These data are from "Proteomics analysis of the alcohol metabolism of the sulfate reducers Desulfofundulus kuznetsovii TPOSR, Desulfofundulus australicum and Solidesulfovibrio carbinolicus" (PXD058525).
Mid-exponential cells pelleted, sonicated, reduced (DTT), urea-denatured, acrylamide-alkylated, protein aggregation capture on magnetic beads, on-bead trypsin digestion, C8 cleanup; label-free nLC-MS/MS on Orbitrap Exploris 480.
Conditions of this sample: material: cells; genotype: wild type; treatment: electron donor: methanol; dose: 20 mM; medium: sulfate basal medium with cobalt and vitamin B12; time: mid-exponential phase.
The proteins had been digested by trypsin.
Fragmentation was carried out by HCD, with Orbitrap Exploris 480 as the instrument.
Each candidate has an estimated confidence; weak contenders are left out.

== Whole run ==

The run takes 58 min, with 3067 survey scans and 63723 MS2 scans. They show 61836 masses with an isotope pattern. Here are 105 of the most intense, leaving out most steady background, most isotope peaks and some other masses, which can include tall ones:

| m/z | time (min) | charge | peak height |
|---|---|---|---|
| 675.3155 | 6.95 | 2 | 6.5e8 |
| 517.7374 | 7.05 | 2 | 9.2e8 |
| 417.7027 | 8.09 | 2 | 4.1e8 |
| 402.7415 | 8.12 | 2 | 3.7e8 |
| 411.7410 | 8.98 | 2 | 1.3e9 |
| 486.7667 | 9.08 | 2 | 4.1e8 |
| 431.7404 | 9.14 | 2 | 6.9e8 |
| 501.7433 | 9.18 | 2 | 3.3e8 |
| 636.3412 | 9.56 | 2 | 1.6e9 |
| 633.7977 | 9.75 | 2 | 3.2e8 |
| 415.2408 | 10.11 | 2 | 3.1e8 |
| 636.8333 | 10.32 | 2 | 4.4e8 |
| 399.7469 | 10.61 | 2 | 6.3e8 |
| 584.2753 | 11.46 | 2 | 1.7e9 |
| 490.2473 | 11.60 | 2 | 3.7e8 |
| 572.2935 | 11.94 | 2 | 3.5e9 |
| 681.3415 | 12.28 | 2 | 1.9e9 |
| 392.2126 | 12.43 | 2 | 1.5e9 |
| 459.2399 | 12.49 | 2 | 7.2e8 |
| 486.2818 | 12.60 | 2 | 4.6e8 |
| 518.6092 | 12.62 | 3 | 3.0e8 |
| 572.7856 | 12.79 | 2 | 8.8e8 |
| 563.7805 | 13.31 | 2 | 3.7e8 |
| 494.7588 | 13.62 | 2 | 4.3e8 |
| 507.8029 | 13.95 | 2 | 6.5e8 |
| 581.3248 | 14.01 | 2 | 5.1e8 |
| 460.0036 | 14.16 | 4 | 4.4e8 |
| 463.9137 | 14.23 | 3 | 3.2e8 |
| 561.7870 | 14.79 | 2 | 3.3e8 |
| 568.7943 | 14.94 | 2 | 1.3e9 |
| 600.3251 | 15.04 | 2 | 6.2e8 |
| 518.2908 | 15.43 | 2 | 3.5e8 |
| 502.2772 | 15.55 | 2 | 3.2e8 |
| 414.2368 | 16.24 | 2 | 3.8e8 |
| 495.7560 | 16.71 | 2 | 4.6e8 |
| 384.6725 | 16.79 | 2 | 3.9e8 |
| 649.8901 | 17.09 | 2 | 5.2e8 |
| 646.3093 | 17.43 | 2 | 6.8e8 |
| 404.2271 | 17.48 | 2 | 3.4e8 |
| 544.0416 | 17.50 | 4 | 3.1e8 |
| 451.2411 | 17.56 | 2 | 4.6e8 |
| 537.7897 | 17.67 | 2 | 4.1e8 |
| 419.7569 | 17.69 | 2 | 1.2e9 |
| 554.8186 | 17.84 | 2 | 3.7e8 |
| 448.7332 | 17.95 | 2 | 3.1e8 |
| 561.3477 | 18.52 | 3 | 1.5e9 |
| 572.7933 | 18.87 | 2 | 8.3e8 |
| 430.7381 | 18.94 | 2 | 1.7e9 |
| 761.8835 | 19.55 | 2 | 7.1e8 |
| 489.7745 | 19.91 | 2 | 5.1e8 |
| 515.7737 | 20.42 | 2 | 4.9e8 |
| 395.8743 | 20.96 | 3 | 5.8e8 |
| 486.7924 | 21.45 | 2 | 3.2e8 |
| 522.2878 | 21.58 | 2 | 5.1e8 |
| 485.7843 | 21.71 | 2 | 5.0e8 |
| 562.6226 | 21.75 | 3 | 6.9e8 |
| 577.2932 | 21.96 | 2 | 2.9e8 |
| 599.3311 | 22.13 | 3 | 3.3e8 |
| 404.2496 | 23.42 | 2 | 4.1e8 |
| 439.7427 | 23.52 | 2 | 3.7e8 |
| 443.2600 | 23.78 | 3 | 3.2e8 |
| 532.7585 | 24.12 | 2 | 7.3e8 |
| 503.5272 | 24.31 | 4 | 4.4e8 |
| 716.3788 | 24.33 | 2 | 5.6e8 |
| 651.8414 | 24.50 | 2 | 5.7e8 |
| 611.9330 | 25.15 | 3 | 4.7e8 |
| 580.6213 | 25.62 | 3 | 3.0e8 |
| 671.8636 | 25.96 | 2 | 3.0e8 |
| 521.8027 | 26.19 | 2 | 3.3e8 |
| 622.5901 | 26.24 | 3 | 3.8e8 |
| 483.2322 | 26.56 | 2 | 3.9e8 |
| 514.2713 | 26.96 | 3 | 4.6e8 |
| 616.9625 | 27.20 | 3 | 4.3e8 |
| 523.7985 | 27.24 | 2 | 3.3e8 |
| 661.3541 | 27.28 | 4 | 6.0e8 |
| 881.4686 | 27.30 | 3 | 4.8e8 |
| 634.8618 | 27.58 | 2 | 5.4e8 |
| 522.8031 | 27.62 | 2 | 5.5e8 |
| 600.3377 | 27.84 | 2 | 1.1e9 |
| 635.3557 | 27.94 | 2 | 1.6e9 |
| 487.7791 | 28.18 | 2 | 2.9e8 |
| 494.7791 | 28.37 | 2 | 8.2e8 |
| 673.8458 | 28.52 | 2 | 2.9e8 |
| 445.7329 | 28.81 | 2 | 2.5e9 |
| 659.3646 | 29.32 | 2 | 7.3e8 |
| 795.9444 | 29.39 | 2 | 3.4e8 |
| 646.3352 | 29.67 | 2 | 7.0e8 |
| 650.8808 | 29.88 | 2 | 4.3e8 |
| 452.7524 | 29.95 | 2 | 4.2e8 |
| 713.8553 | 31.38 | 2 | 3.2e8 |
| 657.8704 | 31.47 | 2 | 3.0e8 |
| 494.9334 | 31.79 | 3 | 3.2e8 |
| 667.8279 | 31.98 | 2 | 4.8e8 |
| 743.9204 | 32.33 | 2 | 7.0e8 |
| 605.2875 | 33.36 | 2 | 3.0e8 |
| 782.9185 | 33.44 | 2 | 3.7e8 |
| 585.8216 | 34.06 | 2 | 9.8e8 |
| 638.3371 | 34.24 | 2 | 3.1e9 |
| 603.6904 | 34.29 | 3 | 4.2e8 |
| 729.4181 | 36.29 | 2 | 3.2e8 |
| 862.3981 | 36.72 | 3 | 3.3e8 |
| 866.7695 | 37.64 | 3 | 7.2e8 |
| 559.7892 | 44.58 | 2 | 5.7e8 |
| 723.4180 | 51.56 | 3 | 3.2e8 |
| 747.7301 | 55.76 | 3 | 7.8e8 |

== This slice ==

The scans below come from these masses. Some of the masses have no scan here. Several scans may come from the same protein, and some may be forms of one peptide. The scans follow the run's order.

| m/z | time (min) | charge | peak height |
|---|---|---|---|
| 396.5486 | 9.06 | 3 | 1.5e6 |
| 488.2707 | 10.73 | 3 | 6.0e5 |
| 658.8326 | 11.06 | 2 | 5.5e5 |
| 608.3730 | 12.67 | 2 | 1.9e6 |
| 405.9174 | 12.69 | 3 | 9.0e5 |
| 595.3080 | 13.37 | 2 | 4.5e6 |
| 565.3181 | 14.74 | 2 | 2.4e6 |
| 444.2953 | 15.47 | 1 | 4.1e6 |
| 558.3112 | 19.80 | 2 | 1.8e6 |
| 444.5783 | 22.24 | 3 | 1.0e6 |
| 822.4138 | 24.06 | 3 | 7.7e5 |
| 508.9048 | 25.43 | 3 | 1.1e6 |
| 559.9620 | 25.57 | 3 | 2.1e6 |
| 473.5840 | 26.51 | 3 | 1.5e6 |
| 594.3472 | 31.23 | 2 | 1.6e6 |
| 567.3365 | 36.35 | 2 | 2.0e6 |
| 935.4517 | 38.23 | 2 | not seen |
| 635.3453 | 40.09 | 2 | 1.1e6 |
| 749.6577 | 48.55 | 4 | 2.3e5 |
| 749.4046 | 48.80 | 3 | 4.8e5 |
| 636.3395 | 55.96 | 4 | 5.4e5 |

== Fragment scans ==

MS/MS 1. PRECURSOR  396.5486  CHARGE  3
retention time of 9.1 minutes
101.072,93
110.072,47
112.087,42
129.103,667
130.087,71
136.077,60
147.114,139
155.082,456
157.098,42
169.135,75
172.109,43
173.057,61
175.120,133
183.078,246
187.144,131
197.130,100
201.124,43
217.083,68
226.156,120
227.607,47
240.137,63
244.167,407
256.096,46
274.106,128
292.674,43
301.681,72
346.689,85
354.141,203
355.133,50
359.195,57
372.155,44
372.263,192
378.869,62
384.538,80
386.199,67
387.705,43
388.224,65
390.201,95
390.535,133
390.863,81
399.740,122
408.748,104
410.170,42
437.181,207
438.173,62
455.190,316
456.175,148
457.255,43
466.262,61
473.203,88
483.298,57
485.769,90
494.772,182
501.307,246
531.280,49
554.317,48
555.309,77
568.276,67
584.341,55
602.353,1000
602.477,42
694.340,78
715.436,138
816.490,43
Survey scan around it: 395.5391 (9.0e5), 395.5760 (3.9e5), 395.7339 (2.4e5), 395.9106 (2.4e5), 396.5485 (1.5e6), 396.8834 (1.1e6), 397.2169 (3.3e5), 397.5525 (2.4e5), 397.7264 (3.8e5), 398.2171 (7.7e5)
Peaks accounted for:
- y1 +K, 147.114
- y2 +P, 244.167
- y3 +K, 372.263
- y4 +E, 501.307
- y5 +T, 602.353
- y5++, 301.681
- y6 +L, 715.436
- y7 +T, 816.490
- y7++, 408.748
- y8++ +D, 466.262
- y9++ +G, 494.772
- b4, 372.155
- b5 +T, 473.203
- y1-H2O, 129.103
- y1-NH3, 130.087
- y2-H2O, 226.156
- y4-H2O, 483.298
- y5-H2O, 584.341
- y5-H2O++, 292.674
- y7-H2O++, 399.740
- y8-H2O++, 457.255
- y9-H2O++, 485.769
- b2-NH3, 183.078
- b4-H2O, 354.141
- b5-H2O, 455.190
- b5-NH3, 456.175
- b6-H2O, 568.276
- a1, 101.072
- a2, 172.109
- int(GD), 173.057
- int(DT), 217.083
- int(GDT-H2O), 256.096
- int(GDT), 274.106
- int(TEK), 359.195
Interpretation: QAGDTLTEKPK
Match confidence: 0.99
Also possible: -

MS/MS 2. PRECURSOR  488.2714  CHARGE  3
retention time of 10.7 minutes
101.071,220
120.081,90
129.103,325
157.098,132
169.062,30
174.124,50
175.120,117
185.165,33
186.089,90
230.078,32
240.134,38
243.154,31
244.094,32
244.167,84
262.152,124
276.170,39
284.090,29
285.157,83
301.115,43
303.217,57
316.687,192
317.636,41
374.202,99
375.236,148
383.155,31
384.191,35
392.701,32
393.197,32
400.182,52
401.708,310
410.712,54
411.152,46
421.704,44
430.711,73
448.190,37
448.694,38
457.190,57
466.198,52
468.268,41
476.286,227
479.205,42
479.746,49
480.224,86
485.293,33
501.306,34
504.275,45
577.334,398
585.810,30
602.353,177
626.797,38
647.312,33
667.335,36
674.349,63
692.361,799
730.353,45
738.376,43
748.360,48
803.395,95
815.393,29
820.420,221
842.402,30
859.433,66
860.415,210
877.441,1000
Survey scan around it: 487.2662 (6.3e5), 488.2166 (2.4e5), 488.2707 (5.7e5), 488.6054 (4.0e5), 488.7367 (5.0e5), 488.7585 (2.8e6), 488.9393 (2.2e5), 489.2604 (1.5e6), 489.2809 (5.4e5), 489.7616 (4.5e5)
Relative to scan 1, the neutral mass is about 275.17 Da heavier. The peaks in common include scan 1's y2, y4 and y5. Moved by the same mass: scan 1's b4 to 647.312 (b6 here), b5 to 748.360 (b7 here).
Peaks accounted for:
- y2 +PK, 244.167
- y4 +EK, 501.306
- y5 +T, 602.353
- b2 +FK, 276.170
- b6, 647.312
- b7 +T, 748.360
- y1-H2O, 129.103
- y11-NH3++, 585.810
- b7-H2O, 730.353
- immonium Q, 101.071
- immonium F, 120.081
Interpretation: FKQAGDTLTEKPK
Match confidence: 0.90
Also possible: -
Another precursor seems to contribute: VGQDTTLSR, charge 2, m/z 488.76; its peaks: b2 157.098, y1 175.120, y2 262.152, b3 285.157, y3 375.236, b4 400.182, y4 476.286, y5 577.334, y6 692.361, y7 820.420, y8 877.441

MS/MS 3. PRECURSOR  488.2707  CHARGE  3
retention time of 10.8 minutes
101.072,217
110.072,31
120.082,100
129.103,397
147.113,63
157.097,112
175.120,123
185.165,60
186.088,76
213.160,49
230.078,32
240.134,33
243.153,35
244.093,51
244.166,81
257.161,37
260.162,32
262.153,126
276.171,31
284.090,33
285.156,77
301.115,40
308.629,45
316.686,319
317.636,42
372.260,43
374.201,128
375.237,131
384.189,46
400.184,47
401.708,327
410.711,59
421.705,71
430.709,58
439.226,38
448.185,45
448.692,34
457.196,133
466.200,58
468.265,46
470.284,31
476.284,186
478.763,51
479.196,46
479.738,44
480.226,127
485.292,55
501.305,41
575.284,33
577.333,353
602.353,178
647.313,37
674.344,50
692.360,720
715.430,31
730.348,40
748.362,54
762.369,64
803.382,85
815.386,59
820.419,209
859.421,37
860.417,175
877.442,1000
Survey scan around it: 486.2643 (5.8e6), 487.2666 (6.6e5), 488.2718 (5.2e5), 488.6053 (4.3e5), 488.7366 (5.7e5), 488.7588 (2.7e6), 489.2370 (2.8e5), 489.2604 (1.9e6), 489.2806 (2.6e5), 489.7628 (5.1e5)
The same precursor as scan 2 and at about the same time. Recurring here: scan 2's b2, b6, b7, y2, y4 and y5.
Peaks accounted for:
- y1 +K, 147.113
- y2 +P, 244.166
- y3 +K, 372.260
- y4 +E, 501.305
- y5 +T, 602.353
- y6 +L, 715.430
- b2 +FK, 276.171
- b6, 647.313
- b7 +T, 748.362
- y1-H2O, 129.103
- b7-H2O, 730.348
- immonium Q, 101.072
- immonium F, 120.082
Interpretation: FKQAGDTLTEKPK
Match confidence: 0.90
Also possible: -
Another precursor seems to contribute: VGQDTTLSR, charge 2, m/z 488.76; its peaks: b2 157.097, y1 175.120, y2 262.153, b3 285.156, y3 375.237, b4 400.184, y4 476.284, y5 577.333, y6 692.360, y7 820.419, y8 877.442

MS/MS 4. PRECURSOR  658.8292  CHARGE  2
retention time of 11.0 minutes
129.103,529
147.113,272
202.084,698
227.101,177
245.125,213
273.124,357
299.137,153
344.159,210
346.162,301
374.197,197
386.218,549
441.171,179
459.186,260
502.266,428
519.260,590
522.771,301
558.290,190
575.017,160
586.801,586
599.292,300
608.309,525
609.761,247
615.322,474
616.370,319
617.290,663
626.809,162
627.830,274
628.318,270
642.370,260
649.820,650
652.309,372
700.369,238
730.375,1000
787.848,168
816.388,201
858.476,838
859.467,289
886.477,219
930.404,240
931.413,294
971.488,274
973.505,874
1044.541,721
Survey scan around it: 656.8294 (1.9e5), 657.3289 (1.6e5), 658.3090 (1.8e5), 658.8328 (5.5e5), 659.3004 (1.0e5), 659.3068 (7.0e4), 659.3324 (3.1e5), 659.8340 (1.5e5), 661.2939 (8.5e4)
Peaks accounted for:
- y3 +PET, 346.162
- y4 +R, 502.266
- y5 +D, 617.290
- y6 +I, 730.375
- y7 +K, 858.476
- y8 +D, 973.505
- y9 +A, 1044.541
- y9++, 522.771
- y10++ +A, 558.290
- y11++ +G, 586.801
- y12++ +G, 615.322
- b3 +SGG, 202.084
- b4 +A, 273.124
- b5 +A, 344.159
- b6 +D, 459.186
- b8 +KI, 700.369
- b10 +DR, 971.488
- b12++ +PE, 599.292
- b6-H2O, 441.171
- a4, 245.125
- p-H2O++, 649.820
Interpretation: SGGAADKIDRPET
Match confidence: 0.99
Also possible: -

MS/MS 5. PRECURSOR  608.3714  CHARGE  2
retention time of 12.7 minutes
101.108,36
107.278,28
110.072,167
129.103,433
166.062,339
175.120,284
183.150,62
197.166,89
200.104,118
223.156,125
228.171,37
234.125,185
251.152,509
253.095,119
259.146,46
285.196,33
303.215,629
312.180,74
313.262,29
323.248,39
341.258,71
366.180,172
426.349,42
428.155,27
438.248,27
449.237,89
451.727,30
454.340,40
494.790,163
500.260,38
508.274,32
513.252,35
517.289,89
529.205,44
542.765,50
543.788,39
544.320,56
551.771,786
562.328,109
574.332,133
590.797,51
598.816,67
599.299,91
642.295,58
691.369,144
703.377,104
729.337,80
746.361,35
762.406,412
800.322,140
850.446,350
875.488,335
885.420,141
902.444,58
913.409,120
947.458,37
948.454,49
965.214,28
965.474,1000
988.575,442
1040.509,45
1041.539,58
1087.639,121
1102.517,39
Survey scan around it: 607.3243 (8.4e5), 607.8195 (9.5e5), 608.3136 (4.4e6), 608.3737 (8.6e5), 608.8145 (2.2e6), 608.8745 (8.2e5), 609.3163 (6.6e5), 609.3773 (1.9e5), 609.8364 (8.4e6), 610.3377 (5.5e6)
Peaks accounted for:
- y1 +R, 175.120
- y2 +H, 312.180
- y3 +H, 449.237
- y4 +I, 562.328
- y5 +E, 691.369
- y6 +A, 762.406
- y7 +L, 875.488
- y7++, 438.248
- y8 +L, 988.575
- y8++, 494.790
- y9 +V, 1087.639
- y9++, 544.320
- b2 +KV, 228.171
- b3 +L, 341.258
- b4 +L, 454.340
- b3-H2O, 323.248
- a1, 101.108
- a3, 313.262
- a4, 426.349
- immonium H, 110.072
Interpretation: KVLLAEIHHR
Match confidence: 0.99
Also possible: -

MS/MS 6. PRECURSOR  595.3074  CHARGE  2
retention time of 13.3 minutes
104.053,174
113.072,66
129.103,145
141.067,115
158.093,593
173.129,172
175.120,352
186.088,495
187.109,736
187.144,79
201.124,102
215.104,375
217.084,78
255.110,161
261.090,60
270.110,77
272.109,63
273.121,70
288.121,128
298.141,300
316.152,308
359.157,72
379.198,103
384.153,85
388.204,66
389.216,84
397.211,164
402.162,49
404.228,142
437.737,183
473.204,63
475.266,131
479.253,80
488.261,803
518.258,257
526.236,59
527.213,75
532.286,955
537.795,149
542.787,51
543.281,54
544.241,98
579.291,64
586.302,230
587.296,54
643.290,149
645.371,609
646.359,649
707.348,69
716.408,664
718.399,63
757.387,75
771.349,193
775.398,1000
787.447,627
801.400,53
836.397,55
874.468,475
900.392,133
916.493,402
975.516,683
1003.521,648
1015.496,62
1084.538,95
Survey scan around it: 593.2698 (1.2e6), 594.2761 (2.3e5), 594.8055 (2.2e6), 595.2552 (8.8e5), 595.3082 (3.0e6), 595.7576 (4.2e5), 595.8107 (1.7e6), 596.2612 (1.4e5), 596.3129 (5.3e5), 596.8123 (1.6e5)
Peaks accounted for:
- y1 +R, 175.120
- y3 +VD, 389.216
- y4 +E, 518.258
- y5 +K, 646.359
- y6 +E, 775.398
- y6++, 388.204
- y7 +V, 874.468
- y7++, 437.737
- y8 +T, 975.516
- y8++, 488.261
- y9++ +V, 537.795
- b2 +DV, 215.104
- b3 +T, 316.152
- b7, 801.400
- b9 +VD, 1015.496
- y1-NH3, 158.093
- y2-NH3, 273.121
- y6-H2O, 757.387
- y6-H2O++, 379.198
- y8-H2O++, 479.253
- b3-H2O, 298.141
- b4-H2O, 397.211
- a2, 187.109
- p-H2O++, 586.302
- int(VT-CO), 173.129
- int(VT), 201.124
Interpretation: DVTVEKEVDR
Match confidence: 0.99
Also possible: -

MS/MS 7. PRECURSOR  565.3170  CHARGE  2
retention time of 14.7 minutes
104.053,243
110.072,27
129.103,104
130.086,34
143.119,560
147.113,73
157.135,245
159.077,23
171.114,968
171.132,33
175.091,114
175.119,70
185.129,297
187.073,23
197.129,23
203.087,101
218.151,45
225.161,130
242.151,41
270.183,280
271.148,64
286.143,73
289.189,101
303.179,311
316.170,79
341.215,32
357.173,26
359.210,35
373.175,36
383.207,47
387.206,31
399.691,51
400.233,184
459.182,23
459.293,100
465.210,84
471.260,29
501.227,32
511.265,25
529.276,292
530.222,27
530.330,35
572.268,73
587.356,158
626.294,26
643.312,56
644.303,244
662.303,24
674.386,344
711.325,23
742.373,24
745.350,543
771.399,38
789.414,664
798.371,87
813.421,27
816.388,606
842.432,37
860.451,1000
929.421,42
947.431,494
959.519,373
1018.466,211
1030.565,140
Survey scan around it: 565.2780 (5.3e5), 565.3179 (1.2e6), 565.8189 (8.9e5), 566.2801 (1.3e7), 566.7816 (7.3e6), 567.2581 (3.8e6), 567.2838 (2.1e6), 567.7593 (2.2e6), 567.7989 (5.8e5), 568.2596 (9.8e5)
Peaks accounted for:
- y1 +K, 147.113
- y2 +A, 218.151
- y3 +A, 289.189
- y5 +GI, 459.293
- y6 +A, 530.330
- y7 +G, 587.356
- y8 +S, 674.386
- y9 +D, 789.414
- y10 +A, 860.451
- y11 +V, 959.519
- y12 +A, 1030.565
- b2 +VA, 171.114
- b3 +V, 270.183
- b4 +A, 341.215
- y1-H2O, 129.103
- y1-NH3, 130.086
- y9-H2O, 771.399
- y10-H2O, 842.432
- y11-H2O++, 471.260
- a2, 143.119
- int(AD-CO), 159.077
- int(AD), 187.073
- int(AVA), 242.151
- int(VAD), 286.143
- int(VADS), 373.175
Interpretation: VAVADSGAGIAAK
Match confidence: 0.99
Also possible: -
Another precursor seems to contribute: LAMATDEPQR, charge 2, m/z 566.28; its peaks: y1 175.119, b2 185.129, y2 303.179, b3 316.170, b4 387.206, y3 400.233, y4 529.276, y5 644.303, y6 745.350, y7 816.388, y8 947.431, y9 1018.466

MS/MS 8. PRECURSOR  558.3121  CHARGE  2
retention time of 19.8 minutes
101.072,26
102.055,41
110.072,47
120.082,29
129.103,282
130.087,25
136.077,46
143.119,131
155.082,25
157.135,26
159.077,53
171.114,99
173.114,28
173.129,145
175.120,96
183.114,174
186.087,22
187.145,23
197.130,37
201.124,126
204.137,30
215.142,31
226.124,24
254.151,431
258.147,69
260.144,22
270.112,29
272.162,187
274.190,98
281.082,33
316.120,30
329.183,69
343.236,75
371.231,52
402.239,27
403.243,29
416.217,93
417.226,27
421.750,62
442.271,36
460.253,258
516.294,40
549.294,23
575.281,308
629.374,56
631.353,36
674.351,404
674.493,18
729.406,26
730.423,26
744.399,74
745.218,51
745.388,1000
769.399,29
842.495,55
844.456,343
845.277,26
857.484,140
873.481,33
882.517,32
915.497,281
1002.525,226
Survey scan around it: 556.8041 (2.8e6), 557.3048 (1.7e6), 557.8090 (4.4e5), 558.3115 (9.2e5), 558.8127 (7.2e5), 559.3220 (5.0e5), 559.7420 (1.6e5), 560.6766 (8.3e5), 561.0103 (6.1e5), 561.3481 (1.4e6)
Peaks accounted for:
- y1 +R, 175.120
- y2 +V, 274.190
- y4 +GE, 460.253
- y5 +D, 575.281
- y6 +V, 674.351
- y7 +A, 745.388
- y8 +V, 844.456
- y9 +A, 915.497
- y10 +S, 1002.525
- b2 +LS, 201.124
- b3 +A, 272.162
- b4 +V, 371.231
- b5 +A, 442.271
- b2-H2O, 183.114
- b3-H2O, 254.151
- a2, 173.129
- a4, 343.236
- int(AV-CO), 143.119
- int(SA), 159.077
- int(AV), 171.114
- int(SAV), 258.147
- int(SAVA), 329.183
- immonium E, 102.055
Interpretation: LSAVAVDGEVR
Match confidence: 0.99
Also possible: -

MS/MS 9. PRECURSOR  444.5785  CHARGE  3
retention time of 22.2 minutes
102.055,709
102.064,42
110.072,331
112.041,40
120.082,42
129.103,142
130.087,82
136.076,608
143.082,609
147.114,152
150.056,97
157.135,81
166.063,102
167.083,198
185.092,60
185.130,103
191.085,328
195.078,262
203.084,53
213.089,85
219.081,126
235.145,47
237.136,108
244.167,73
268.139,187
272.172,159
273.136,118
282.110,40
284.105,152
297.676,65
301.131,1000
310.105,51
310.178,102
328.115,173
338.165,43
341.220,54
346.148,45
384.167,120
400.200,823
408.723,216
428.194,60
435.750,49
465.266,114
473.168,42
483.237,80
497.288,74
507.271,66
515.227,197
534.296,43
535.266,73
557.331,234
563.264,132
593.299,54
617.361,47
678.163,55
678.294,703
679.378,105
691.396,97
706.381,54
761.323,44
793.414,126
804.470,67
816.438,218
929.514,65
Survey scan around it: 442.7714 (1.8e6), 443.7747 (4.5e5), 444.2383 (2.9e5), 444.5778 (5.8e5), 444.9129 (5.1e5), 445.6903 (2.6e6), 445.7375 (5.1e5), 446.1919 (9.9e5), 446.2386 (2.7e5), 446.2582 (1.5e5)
Peaks accounted for:
- y1 +K, 147.114
- y2 +Y, 310.178
- y5 +QQL, 679.378
- y6 +H, 816.438
- y6++, 408.723
- y7 +I, 929.514
- y7++, 465.266
- y9++ +AL, 557.331
- b2 +SM, 219.081
- y1-H2O, 129.103
- y1-NH3, 130.087
- y4-NH3, 534.296
- a2, 191.085
- int(IHQQ), 507.271
- immonium H, 110.072
- immonium Y, 136.076
Interpretation: SMALIHQQLYK
Match confidence: 0.99
Also possible: -

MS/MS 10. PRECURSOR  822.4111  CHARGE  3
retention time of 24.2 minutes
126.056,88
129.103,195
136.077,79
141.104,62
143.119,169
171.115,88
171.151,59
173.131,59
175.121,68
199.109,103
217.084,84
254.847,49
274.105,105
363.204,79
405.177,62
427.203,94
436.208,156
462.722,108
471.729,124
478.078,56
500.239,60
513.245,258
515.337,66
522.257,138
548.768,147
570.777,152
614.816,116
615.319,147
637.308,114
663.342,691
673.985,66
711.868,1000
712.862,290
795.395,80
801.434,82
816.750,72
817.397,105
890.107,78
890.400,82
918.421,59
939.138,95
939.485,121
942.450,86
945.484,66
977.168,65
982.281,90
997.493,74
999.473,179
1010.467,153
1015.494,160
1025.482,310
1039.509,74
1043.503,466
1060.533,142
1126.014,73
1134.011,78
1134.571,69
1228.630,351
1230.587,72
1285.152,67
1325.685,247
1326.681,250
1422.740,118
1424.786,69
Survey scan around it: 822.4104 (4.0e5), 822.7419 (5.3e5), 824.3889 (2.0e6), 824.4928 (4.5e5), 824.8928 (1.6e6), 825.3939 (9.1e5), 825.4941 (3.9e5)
Peaks accounted for:
- y1 +R, 175.121
- y5, 515.337
- y10, 1060.533
- y12 +PA, 1228.630
- y12++, 614.816
- y13 +P, 1325.685
- y13++, 663.342
- y14 +P, 1422.740
- y14++, 711.868
- b5, 637.308
- b7++ +FS, 436.208
- b8 +A, 942.450
- b8++, 471.729
- b9 +T, 1043.503
- b9++, 522.257
- b10++ +P, 570.777
- b7-H2O++, 427.203
- b8-H2O++, 462.722
- b9-H2O, 1025.482
- b9-H2O++, 513.245
- p-NH3+++, 816.750
- int(TP-CO), 171.115
- int(TP), 199.109
- int(ASD), 274.105
- int(PPPA), 363.204
- y12++ isotope, 615.319
- y13 isotope, 1326.681
Interpretation: IRDHDFSATPPPASDDEVGVLAR
Match confidence: 0.90
Also possible: -

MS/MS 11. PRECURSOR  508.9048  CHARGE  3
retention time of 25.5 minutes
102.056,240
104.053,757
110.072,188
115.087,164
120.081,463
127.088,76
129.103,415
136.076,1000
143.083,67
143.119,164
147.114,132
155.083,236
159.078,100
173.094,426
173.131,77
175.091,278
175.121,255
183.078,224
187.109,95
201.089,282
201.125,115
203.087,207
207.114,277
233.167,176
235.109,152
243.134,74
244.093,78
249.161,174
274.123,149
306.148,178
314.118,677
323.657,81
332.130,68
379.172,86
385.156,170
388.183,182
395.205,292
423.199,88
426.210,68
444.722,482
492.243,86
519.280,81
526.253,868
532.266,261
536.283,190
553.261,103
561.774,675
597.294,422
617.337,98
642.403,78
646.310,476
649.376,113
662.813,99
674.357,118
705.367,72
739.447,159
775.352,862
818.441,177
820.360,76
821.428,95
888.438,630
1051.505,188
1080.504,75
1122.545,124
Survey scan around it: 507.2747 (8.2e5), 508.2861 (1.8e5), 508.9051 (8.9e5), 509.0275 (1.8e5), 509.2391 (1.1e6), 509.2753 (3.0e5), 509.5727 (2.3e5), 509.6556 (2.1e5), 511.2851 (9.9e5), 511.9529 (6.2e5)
Peaks accounted for:
- y1 +R, 175.121
- y3 +GY, 395.205
- y4 +H, 532.266
- y5 +N, 646.310
- y5++, 323.657
- y6 +E, 775.352
- y6++, 388.183
- y7 +L, 888.438
- y7++, 444.722
- y8 +Y, 1051.505
- y8++, 526.253
- y9 +A, 1122.545
- y9++, 561.774
- y10++ +A, 597.294
- y11++ +M, 662.813
- b2 +EA, 201.089
- b3 +M, 332.130
- y6-H2O++, 379.172
- y9-NH3++, 553.261
- b2-H2O, 183.078
- b3-H2O, 314.118
- b4-H2O, 385.156
- a1, 102.056
- a2, 173.094
- int(AA-CO), 115.087
- int(AA), 143.083
- int(AM-CO), 175.091
- int(AM), 203.087
- int(AY-CO), 207.114
- int(AY), 235.109
- int(LE), 243.134
- int(EN), 244.093
- int(AMA), 274.123
- int(AAY), 306.148
- immonium M, 104.053
- immonium H, 110.072
- immonium Y, 136.076
Interpretation: EAMAAYLENHGYR
Match confidence: 0.99
Also possible: -

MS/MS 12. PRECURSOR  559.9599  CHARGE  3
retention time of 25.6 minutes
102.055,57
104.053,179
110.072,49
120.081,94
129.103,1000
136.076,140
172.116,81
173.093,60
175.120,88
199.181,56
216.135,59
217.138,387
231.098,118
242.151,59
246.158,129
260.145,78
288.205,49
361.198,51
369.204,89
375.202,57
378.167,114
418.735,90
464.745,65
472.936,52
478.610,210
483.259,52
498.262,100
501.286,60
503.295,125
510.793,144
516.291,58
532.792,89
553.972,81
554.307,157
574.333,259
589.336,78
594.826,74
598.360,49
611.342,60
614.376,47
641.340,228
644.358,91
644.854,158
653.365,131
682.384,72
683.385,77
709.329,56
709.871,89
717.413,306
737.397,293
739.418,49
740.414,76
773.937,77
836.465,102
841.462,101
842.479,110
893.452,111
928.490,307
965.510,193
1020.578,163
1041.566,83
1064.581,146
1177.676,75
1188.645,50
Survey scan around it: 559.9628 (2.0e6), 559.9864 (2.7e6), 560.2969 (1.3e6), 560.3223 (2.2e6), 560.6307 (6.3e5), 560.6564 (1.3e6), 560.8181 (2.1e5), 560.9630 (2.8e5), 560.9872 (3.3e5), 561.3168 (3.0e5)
Peaks accounted for:
- y1 +R, 175.120
- y2 +L, 288.205
- y4 +HE, 554.307
- y5 +S, 641.340
- y6 +V, 740.414
- y7 +T, 841.462
- y8 +S, 928.490
- y8++, 464.745
- y9 +I, 1041.566
- y10 +F, 1188.645
- y10++, 594.826
- y12++ +TE, 709.871
- b2 +MK, 260.145
- int(TEF), 378.167
- immonium E, 102.055
- immonium M, 104.053
- immonium H, 110.072
- immonium F, 120.081
Interpretation: MKTEFISTVSHELR
Match confidence: 0.99
Also possible: -
Another precursor seems to contribute: MIKQIVEVYAKEAR, charge 3, m/z 559.99; its peaks: y2 246.158, y3 375.202, b4 501.286, y4 503.295, y5 574.333, b5 614.376, y6 737.397, y7 836.465, y8 965.510, y9 1064.581

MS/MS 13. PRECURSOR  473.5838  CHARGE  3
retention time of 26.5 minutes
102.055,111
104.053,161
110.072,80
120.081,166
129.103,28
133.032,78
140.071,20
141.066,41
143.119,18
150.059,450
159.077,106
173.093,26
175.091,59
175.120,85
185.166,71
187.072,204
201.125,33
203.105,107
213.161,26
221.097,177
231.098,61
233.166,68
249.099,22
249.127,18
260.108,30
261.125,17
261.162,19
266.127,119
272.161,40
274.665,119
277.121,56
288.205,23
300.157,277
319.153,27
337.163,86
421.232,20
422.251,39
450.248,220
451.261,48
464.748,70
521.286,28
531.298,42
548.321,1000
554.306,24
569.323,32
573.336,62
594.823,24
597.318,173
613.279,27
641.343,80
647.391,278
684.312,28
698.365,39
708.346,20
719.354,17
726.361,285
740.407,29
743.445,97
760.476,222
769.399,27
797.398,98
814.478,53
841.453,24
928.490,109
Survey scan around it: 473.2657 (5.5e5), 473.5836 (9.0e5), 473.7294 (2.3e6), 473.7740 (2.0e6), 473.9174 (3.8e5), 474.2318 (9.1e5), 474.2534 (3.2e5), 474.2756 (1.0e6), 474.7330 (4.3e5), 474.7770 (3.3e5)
Relative to scan 12, the neutral mass is about 259.13 Da lighter. The peaks in common include scan 12's y2, y4, y5, y6, y7, y8, y8++ and y10++.
Peaks accounted for:
- y1 +R, 175.120
- y2 +L, 288.205
- y4 +HE, 554.306
- y5 +S, 641.343
- y6 +V, 740.407
- y7 +T, 841.453
- y7++, 421.232
- y8 +S, 928.490
- y8++, 464.748
- y9++ +I, 521.286
- y10++ +F, 594.823
- b2 +TE, 231.098
- a2, 203.105
- immonium E, 102.055
- immonium H, 110.072
- immonium F, 120.081
Interpretation: TEFISTVSHELR
Match confidence: 0.90
Also possible: -
Another precursor seems to contribute: GEIVPYIR, charge 2, m/z 473.78; its peaks: b2 187.072, b3 300.157, y4 548.321, y5 647.391, y6 760.476

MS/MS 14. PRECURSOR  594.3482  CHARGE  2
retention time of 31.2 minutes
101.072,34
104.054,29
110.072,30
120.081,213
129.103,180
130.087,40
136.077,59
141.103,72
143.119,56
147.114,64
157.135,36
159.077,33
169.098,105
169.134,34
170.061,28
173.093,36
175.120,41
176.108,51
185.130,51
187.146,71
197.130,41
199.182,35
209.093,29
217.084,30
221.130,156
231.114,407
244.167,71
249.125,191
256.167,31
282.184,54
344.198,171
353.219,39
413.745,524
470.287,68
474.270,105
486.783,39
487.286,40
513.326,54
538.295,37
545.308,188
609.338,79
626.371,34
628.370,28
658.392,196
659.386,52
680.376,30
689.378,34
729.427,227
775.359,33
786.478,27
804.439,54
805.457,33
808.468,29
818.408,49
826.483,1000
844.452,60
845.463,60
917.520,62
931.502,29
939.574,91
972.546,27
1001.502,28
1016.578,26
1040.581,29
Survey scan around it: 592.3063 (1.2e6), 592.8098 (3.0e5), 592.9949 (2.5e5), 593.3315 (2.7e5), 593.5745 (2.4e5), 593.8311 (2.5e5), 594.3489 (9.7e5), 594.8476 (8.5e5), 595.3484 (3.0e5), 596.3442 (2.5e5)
Peaks accounted for:
- y1 +K, 147.114
- y5, 474.270
- y6 +A, 545.308
- y7 +L, 658.392
- y8 +A, 729.427
- y9 +P, 826.483
- y9++, 413.745
- y10 +L, 939.574
- y10++, 470.287
- b2 +FT, 249.125
- y1-H2O, 129.103
- y1-NH3, 130.087
- b2-H2O, 231.114
- b3-H2O, 344.198
- a2, 221.130
- int(PA-CO), 141.103
- int(AL-CO), 157.135
- int(PA), 169.098
- int(AL), 185.130
- int(ALA), 256.167
- int(LPA), 282.184
- int(PALA), 353.219
- immonium Q, 101.072
- immonium F, 120.081
Interpretation: FTLPALAGQAAK
Match confidence: 0.99
Also possible: -

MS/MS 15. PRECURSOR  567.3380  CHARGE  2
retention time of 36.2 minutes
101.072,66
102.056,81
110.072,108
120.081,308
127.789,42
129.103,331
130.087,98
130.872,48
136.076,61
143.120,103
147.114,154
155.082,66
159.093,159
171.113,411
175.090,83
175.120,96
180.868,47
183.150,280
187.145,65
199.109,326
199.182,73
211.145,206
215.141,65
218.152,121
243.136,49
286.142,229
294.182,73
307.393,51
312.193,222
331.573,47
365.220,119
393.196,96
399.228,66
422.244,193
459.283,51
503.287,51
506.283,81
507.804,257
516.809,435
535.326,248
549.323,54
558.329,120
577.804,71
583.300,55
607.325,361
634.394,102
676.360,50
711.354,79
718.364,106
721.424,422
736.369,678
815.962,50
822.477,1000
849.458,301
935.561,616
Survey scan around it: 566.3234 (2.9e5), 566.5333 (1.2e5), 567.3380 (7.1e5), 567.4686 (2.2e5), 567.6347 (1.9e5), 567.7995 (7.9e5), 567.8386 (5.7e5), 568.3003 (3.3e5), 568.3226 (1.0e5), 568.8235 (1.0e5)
Peaks accounted for:
- y1 +K, 147.114
- y2 +A, 218.152
- y3 +F, 365.220
- y4 +G, 422.244
- y5 +L, 535.326
- y6 +V, 634.394
- y7 +S, 721.424
- y8 +T, 822.477
- y9 +L, 935.561
- y10++ +P, 516.809
- b2 +TP, 199.109
- b3 +L, 312.193
- y1-H2O, 129.103
- y1-NH3, 130.087
- y9-H2O++, 459.283
- y10-H2O++, 507.804
- b3-H2O, 294.182
- a2, 171.113
- p-H2O++, 558.329
- int(PL-CO), 183.150
- int(LT-CO), 187.145
- int(PL), 211.145
- int(LT), 215.141
- immonium F, 120.081
Interpretation: TPLTSVLGFAK
Match confidence: 0.99
Also possible: -
Another precursor seems to contribute: GDLLETLSMR, charge 2, m/z 567.80; its peaks: y1 175.120, b3 286.142, y3 393.196, b4 399.228, y5 607.325, y6 736.369, y7 849.458

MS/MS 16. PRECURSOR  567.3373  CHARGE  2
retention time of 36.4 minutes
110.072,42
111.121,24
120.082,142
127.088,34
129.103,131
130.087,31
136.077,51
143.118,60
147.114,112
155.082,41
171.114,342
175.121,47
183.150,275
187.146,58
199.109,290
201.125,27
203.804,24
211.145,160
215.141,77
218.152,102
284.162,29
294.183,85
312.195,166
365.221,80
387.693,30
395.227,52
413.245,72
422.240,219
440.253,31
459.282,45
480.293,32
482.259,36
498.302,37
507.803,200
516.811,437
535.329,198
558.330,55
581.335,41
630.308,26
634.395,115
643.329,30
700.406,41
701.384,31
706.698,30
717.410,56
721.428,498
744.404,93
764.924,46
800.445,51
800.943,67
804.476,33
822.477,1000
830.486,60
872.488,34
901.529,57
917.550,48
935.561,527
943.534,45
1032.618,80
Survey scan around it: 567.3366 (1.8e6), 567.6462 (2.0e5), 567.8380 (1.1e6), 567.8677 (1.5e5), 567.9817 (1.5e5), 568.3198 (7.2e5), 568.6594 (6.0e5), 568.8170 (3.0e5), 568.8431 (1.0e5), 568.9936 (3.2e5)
Same precursor as scan 15 and at about the same time. Shared peaks include that scan's y3, y4, y5, y6, y7, y8, y9 and y10++.
Peaks accounted for:
- y1 +K, 147.114
- y2 +A, 218.152
- y3 +F, 365.221
- y4 +G, 422.240
- y5 +L, 535.329
- y6 +V, 634.395
- y7 +S, 721.428
- y8 +T, 822.477
- y9 +L, 935.561
- y10 +P, 1032.618
- y10++, 516.811
- b2 +TP, 199.109
- b3 +L, 312.195
- b4 +T, 413.245
- y1-H2O, 129.103
- y1-NH3, 130.087
- y2-NH3, 201.125
- y8-H2O, 804.476
- y9-H2O, 917.550
- y9-H2O++, 459.282
- y10-H2O++, 507.803
- b3-H2O, 294.183
- b4-H2O, 395.227
- b5-H2O, 482.259
- b6-H2O, 581.335
- a2, 171.114
- p-H2O++, 558.330
- int(PL-CO), 183.150
- int(LT-CO), 187.146
- int(PL), 211.145
- int(LT), 215.141
- immonium F, 120.082
Interpretation: TPLTSVLGFAK
Match confidence: 0.99
Also possible: -

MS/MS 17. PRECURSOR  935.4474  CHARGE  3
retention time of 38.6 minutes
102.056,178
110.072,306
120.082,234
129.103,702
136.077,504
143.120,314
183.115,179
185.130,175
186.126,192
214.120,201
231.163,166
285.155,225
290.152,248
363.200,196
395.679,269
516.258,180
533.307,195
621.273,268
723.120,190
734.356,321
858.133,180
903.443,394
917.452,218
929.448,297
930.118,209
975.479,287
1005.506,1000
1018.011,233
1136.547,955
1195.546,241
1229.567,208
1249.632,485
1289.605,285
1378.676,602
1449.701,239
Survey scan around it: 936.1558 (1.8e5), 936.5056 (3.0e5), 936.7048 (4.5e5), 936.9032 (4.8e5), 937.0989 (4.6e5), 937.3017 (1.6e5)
Peaks accounted for: no assignments
Interpretation: unidentified
A peptide near this m/z would explain some peaks: FAAMAEIMGENTAGLSTR, charge 2, m/z 935.46; its peaks: b3 290.152, y3 363.200, y5 533.307, b6 621.273, b7 734.356, y14 1449.701

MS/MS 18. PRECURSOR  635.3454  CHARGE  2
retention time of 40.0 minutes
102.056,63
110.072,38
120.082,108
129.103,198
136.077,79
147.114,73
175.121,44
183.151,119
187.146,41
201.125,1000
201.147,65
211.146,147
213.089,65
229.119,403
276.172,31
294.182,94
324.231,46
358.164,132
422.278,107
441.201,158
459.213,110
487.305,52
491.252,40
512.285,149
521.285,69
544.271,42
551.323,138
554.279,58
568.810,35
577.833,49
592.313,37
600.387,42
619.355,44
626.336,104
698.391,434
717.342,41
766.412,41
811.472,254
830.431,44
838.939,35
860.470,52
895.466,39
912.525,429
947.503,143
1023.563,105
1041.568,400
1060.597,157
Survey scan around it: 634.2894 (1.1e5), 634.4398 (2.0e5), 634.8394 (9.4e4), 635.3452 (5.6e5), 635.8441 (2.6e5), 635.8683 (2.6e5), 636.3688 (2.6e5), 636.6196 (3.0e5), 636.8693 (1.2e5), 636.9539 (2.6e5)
Peaks accounted for:
- y1 +K, 147.114
- y2 +F, 294.182
- y3 +K, 422.278
- y4 +E, 551.323
- y5 +F, 698.391
- y6 +I, 811.472
- y7 +T, 912.525
- y8 +E, 1041.568
- y8++, 521.285
- y9++ +L, 577.833
- b2 +DL, 229.119
- b3 +E, 358.164
- b4 +T, 459.213
- y1-H2O, 129.103
- y2-H2O, 276.172
- y8-H2O, 1023.563
- y8-H2O++, 512.285
- b4-H2O, 441.201
- b5-H2O, 554.279
- a2, 201.125
- p-H2O++, 626.336
- int(ETIF), 491.252
- immonium E, 102.056
- immonium F, 120.082
Interpretation: DLETIFEKFK
Match confidence: 0.99
Also possible: -

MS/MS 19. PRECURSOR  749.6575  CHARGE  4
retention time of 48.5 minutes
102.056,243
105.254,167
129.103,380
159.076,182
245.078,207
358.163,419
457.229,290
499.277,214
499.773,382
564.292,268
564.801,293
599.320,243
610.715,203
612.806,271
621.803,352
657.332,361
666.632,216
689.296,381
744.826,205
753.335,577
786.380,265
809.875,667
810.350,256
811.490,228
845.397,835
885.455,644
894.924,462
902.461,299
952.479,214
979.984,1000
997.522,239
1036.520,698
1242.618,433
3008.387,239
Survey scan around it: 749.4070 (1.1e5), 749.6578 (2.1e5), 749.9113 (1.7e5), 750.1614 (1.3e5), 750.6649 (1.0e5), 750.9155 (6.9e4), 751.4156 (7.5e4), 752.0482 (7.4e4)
Peaks accounted for:
- y12++, 689.296
- y13++ +Q, 753.335
- y14++ +I, 809.875
- y15++ +A, 845.397
- y16++ +V, 894.924
- y18++ +GL, 979.984
- y19++ +L, 1036.520
- y13-NH3++, 744.826
- immonium E, 102.056
Interpretation: VKNNLQIILGLVAIQAEEADSDAERER at M+1
Match confidence: 0.85
Also possible: -

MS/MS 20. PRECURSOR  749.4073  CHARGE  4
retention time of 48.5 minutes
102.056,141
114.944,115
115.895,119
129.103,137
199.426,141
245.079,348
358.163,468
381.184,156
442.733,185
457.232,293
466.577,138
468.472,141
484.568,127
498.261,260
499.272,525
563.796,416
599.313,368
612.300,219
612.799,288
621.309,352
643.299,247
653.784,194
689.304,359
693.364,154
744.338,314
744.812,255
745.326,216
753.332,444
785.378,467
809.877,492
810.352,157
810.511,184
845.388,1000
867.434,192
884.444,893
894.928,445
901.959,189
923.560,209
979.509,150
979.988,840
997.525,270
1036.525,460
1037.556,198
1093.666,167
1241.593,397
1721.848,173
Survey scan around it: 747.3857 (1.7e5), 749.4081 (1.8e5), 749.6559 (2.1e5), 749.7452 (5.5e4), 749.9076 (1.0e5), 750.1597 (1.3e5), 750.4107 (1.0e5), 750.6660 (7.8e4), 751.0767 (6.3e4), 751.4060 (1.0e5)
Peaks accounted for:
- y11++, 653.784
- y12++ +A, 689.304
- y13++ +Q, 753.332
- y14++ +I, 809.877
- y15++ +A, 845.388
- y16++ +V, 894.928
- y18++ +GL, 979.988
- y19++ +L, 1036.525
- y13-NH3++, 744.812
- immonium E, 102.056
Interpretation: VKNNLQIILGLVAIQAEEADSDAERER
Match confidence: 0.90
Also possible: -

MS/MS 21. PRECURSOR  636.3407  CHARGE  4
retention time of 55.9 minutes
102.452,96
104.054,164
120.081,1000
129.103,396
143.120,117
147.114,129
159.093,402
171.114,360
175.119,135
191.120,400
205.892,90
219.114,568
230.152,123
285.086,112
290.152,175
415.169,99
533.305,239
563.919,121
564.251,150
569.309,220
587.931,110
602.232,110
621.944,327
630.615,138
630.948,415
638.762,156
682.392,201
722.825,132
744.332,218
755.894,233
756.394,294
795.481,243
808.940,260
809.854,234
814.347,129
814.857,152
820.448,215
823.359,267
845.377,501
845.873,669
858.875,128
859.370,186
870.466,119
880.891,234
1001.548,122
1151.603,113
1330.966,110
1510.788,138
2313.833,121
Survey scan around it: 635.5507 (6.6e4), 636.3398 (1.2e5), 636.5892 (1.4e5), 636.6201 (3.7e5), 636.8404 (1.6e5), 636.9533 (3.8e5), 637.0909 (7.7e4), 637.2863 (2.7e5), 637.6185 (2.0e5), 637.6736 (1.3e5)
Peaks accounted for:
- y1 +K, 147.114
- y5, 569.309
- y6 +L, 682.392
- y7 +L, 795.481
- y14, 1510.788
- y14++, 755.894
- y16++ +TK, 870.466
- b2 +LG, 171.114
- y1-H2O, 129.103
- a2, 143.120
- int(PMAD), 415.169
- immonium M, 104.054
- immonium F, 120.081
- immonium W, 159.093
- y14++ isotope, 756.394
Interpretation: LGAWDFITKPMADMAVLLHAVDK
Match confidence: 0.90
Also possible: -

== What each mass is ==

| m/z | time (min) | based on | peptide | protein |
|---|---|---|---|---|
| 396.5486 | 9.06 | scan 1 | QAGDTLTEKPK | histidine kinase (A0A4P6I595) |
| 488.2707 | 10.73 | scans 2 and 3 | FKQAGDTLTEKPK | histidine kinase (A0A4P6I595) |
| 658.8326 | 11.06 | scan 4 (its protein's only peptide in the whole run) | SGGAADKIDRPET | Transcriptional regulator (A0A4P6HZH7) (rests on one peptide) |
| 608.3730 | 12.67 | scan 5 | KVLLAEIHHR | histidine kinase (A0A4P6HMV2) |
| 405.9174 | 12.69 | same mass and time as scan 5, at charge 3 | KVLLAEIHHR | histidine kinase (A0A4P6HMV2) |
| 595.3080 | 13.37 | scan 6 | DVTVEKEVDR | histidine kinase (A0A4P6I595) |
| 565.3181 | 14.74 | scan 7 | VAVADSGAGIAAK | histidine kinase (A0A4P6I595) |
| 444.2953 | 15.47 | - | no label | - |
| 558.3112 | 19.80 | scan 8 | LSAVAVDGEVR | histidine kinase (A0A4P6I595) |
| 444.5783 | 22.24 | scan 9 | SMALIHQQLYK | histidine kinase (A0A4P6HMV2) |
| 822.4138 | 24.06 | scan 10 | IRDHDFSATPPPASDDEVGVLAR | histidine kinase (A0A4P6I595) |
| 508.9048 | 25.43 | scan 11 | EAMAAYLENHGYR | histidine kinase (A0A4P6HMV2) |
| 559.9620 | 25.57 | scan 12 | MKTEFISTVSHELR | histidine kinase (A0A4P6I595) |
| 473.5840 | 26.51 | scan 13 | TEFISTVSHELR | histidine kinase (A0A4P6I595) |
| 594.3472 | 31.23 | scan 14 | FTLPALAGQAAK | histidine kinase (A0A4P6I595) |
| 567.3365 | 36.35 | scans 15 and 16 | TPLTSVLGFAK | histidine kinase (A0A4P6I595) |
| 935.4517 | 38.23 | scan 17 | no label | - |
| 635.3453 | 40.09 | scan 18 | DLETIFEKFK | histidine kinase (A0A4P6I595) |
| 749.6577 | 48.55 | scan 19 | VKNNLQIILGLVAIQAEEADSDAERER at M+1 | histidine kinase (A0A4P6HMV2) |
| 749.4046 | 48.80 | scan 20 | VKNNLQIILGLVAIQAEEADSDAERER | histidine kinase (A0A4P6HMV2) |
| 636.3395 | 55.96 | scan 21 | LGAWDFITKPMADMAVLLHAVDK | histidine kinase (A0A4P6HMV2) |

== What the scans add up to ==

- Scans 1, 2, 3, 6, 7, 8, 10, 12, 13, 14, 15, 16 and 18: 11 peptides of histidine kinase (C3Y92_19080, A0A4P6I595, Solidesulfovibrio carbinolicus). These scans cover residues 199-221, 355-389, 520-564 and 598-609 of its 823 residues.
- Scans 5, 9, 11, 19, 20 and 21: 5 peptides of histidine kinase (C3Y92_15555, A0A4P6HMV2, Solidesulfovibrio carbinolicus). These scans cover residues 20-32, 99-121, 158-194 and 204-214 of its 363 residues.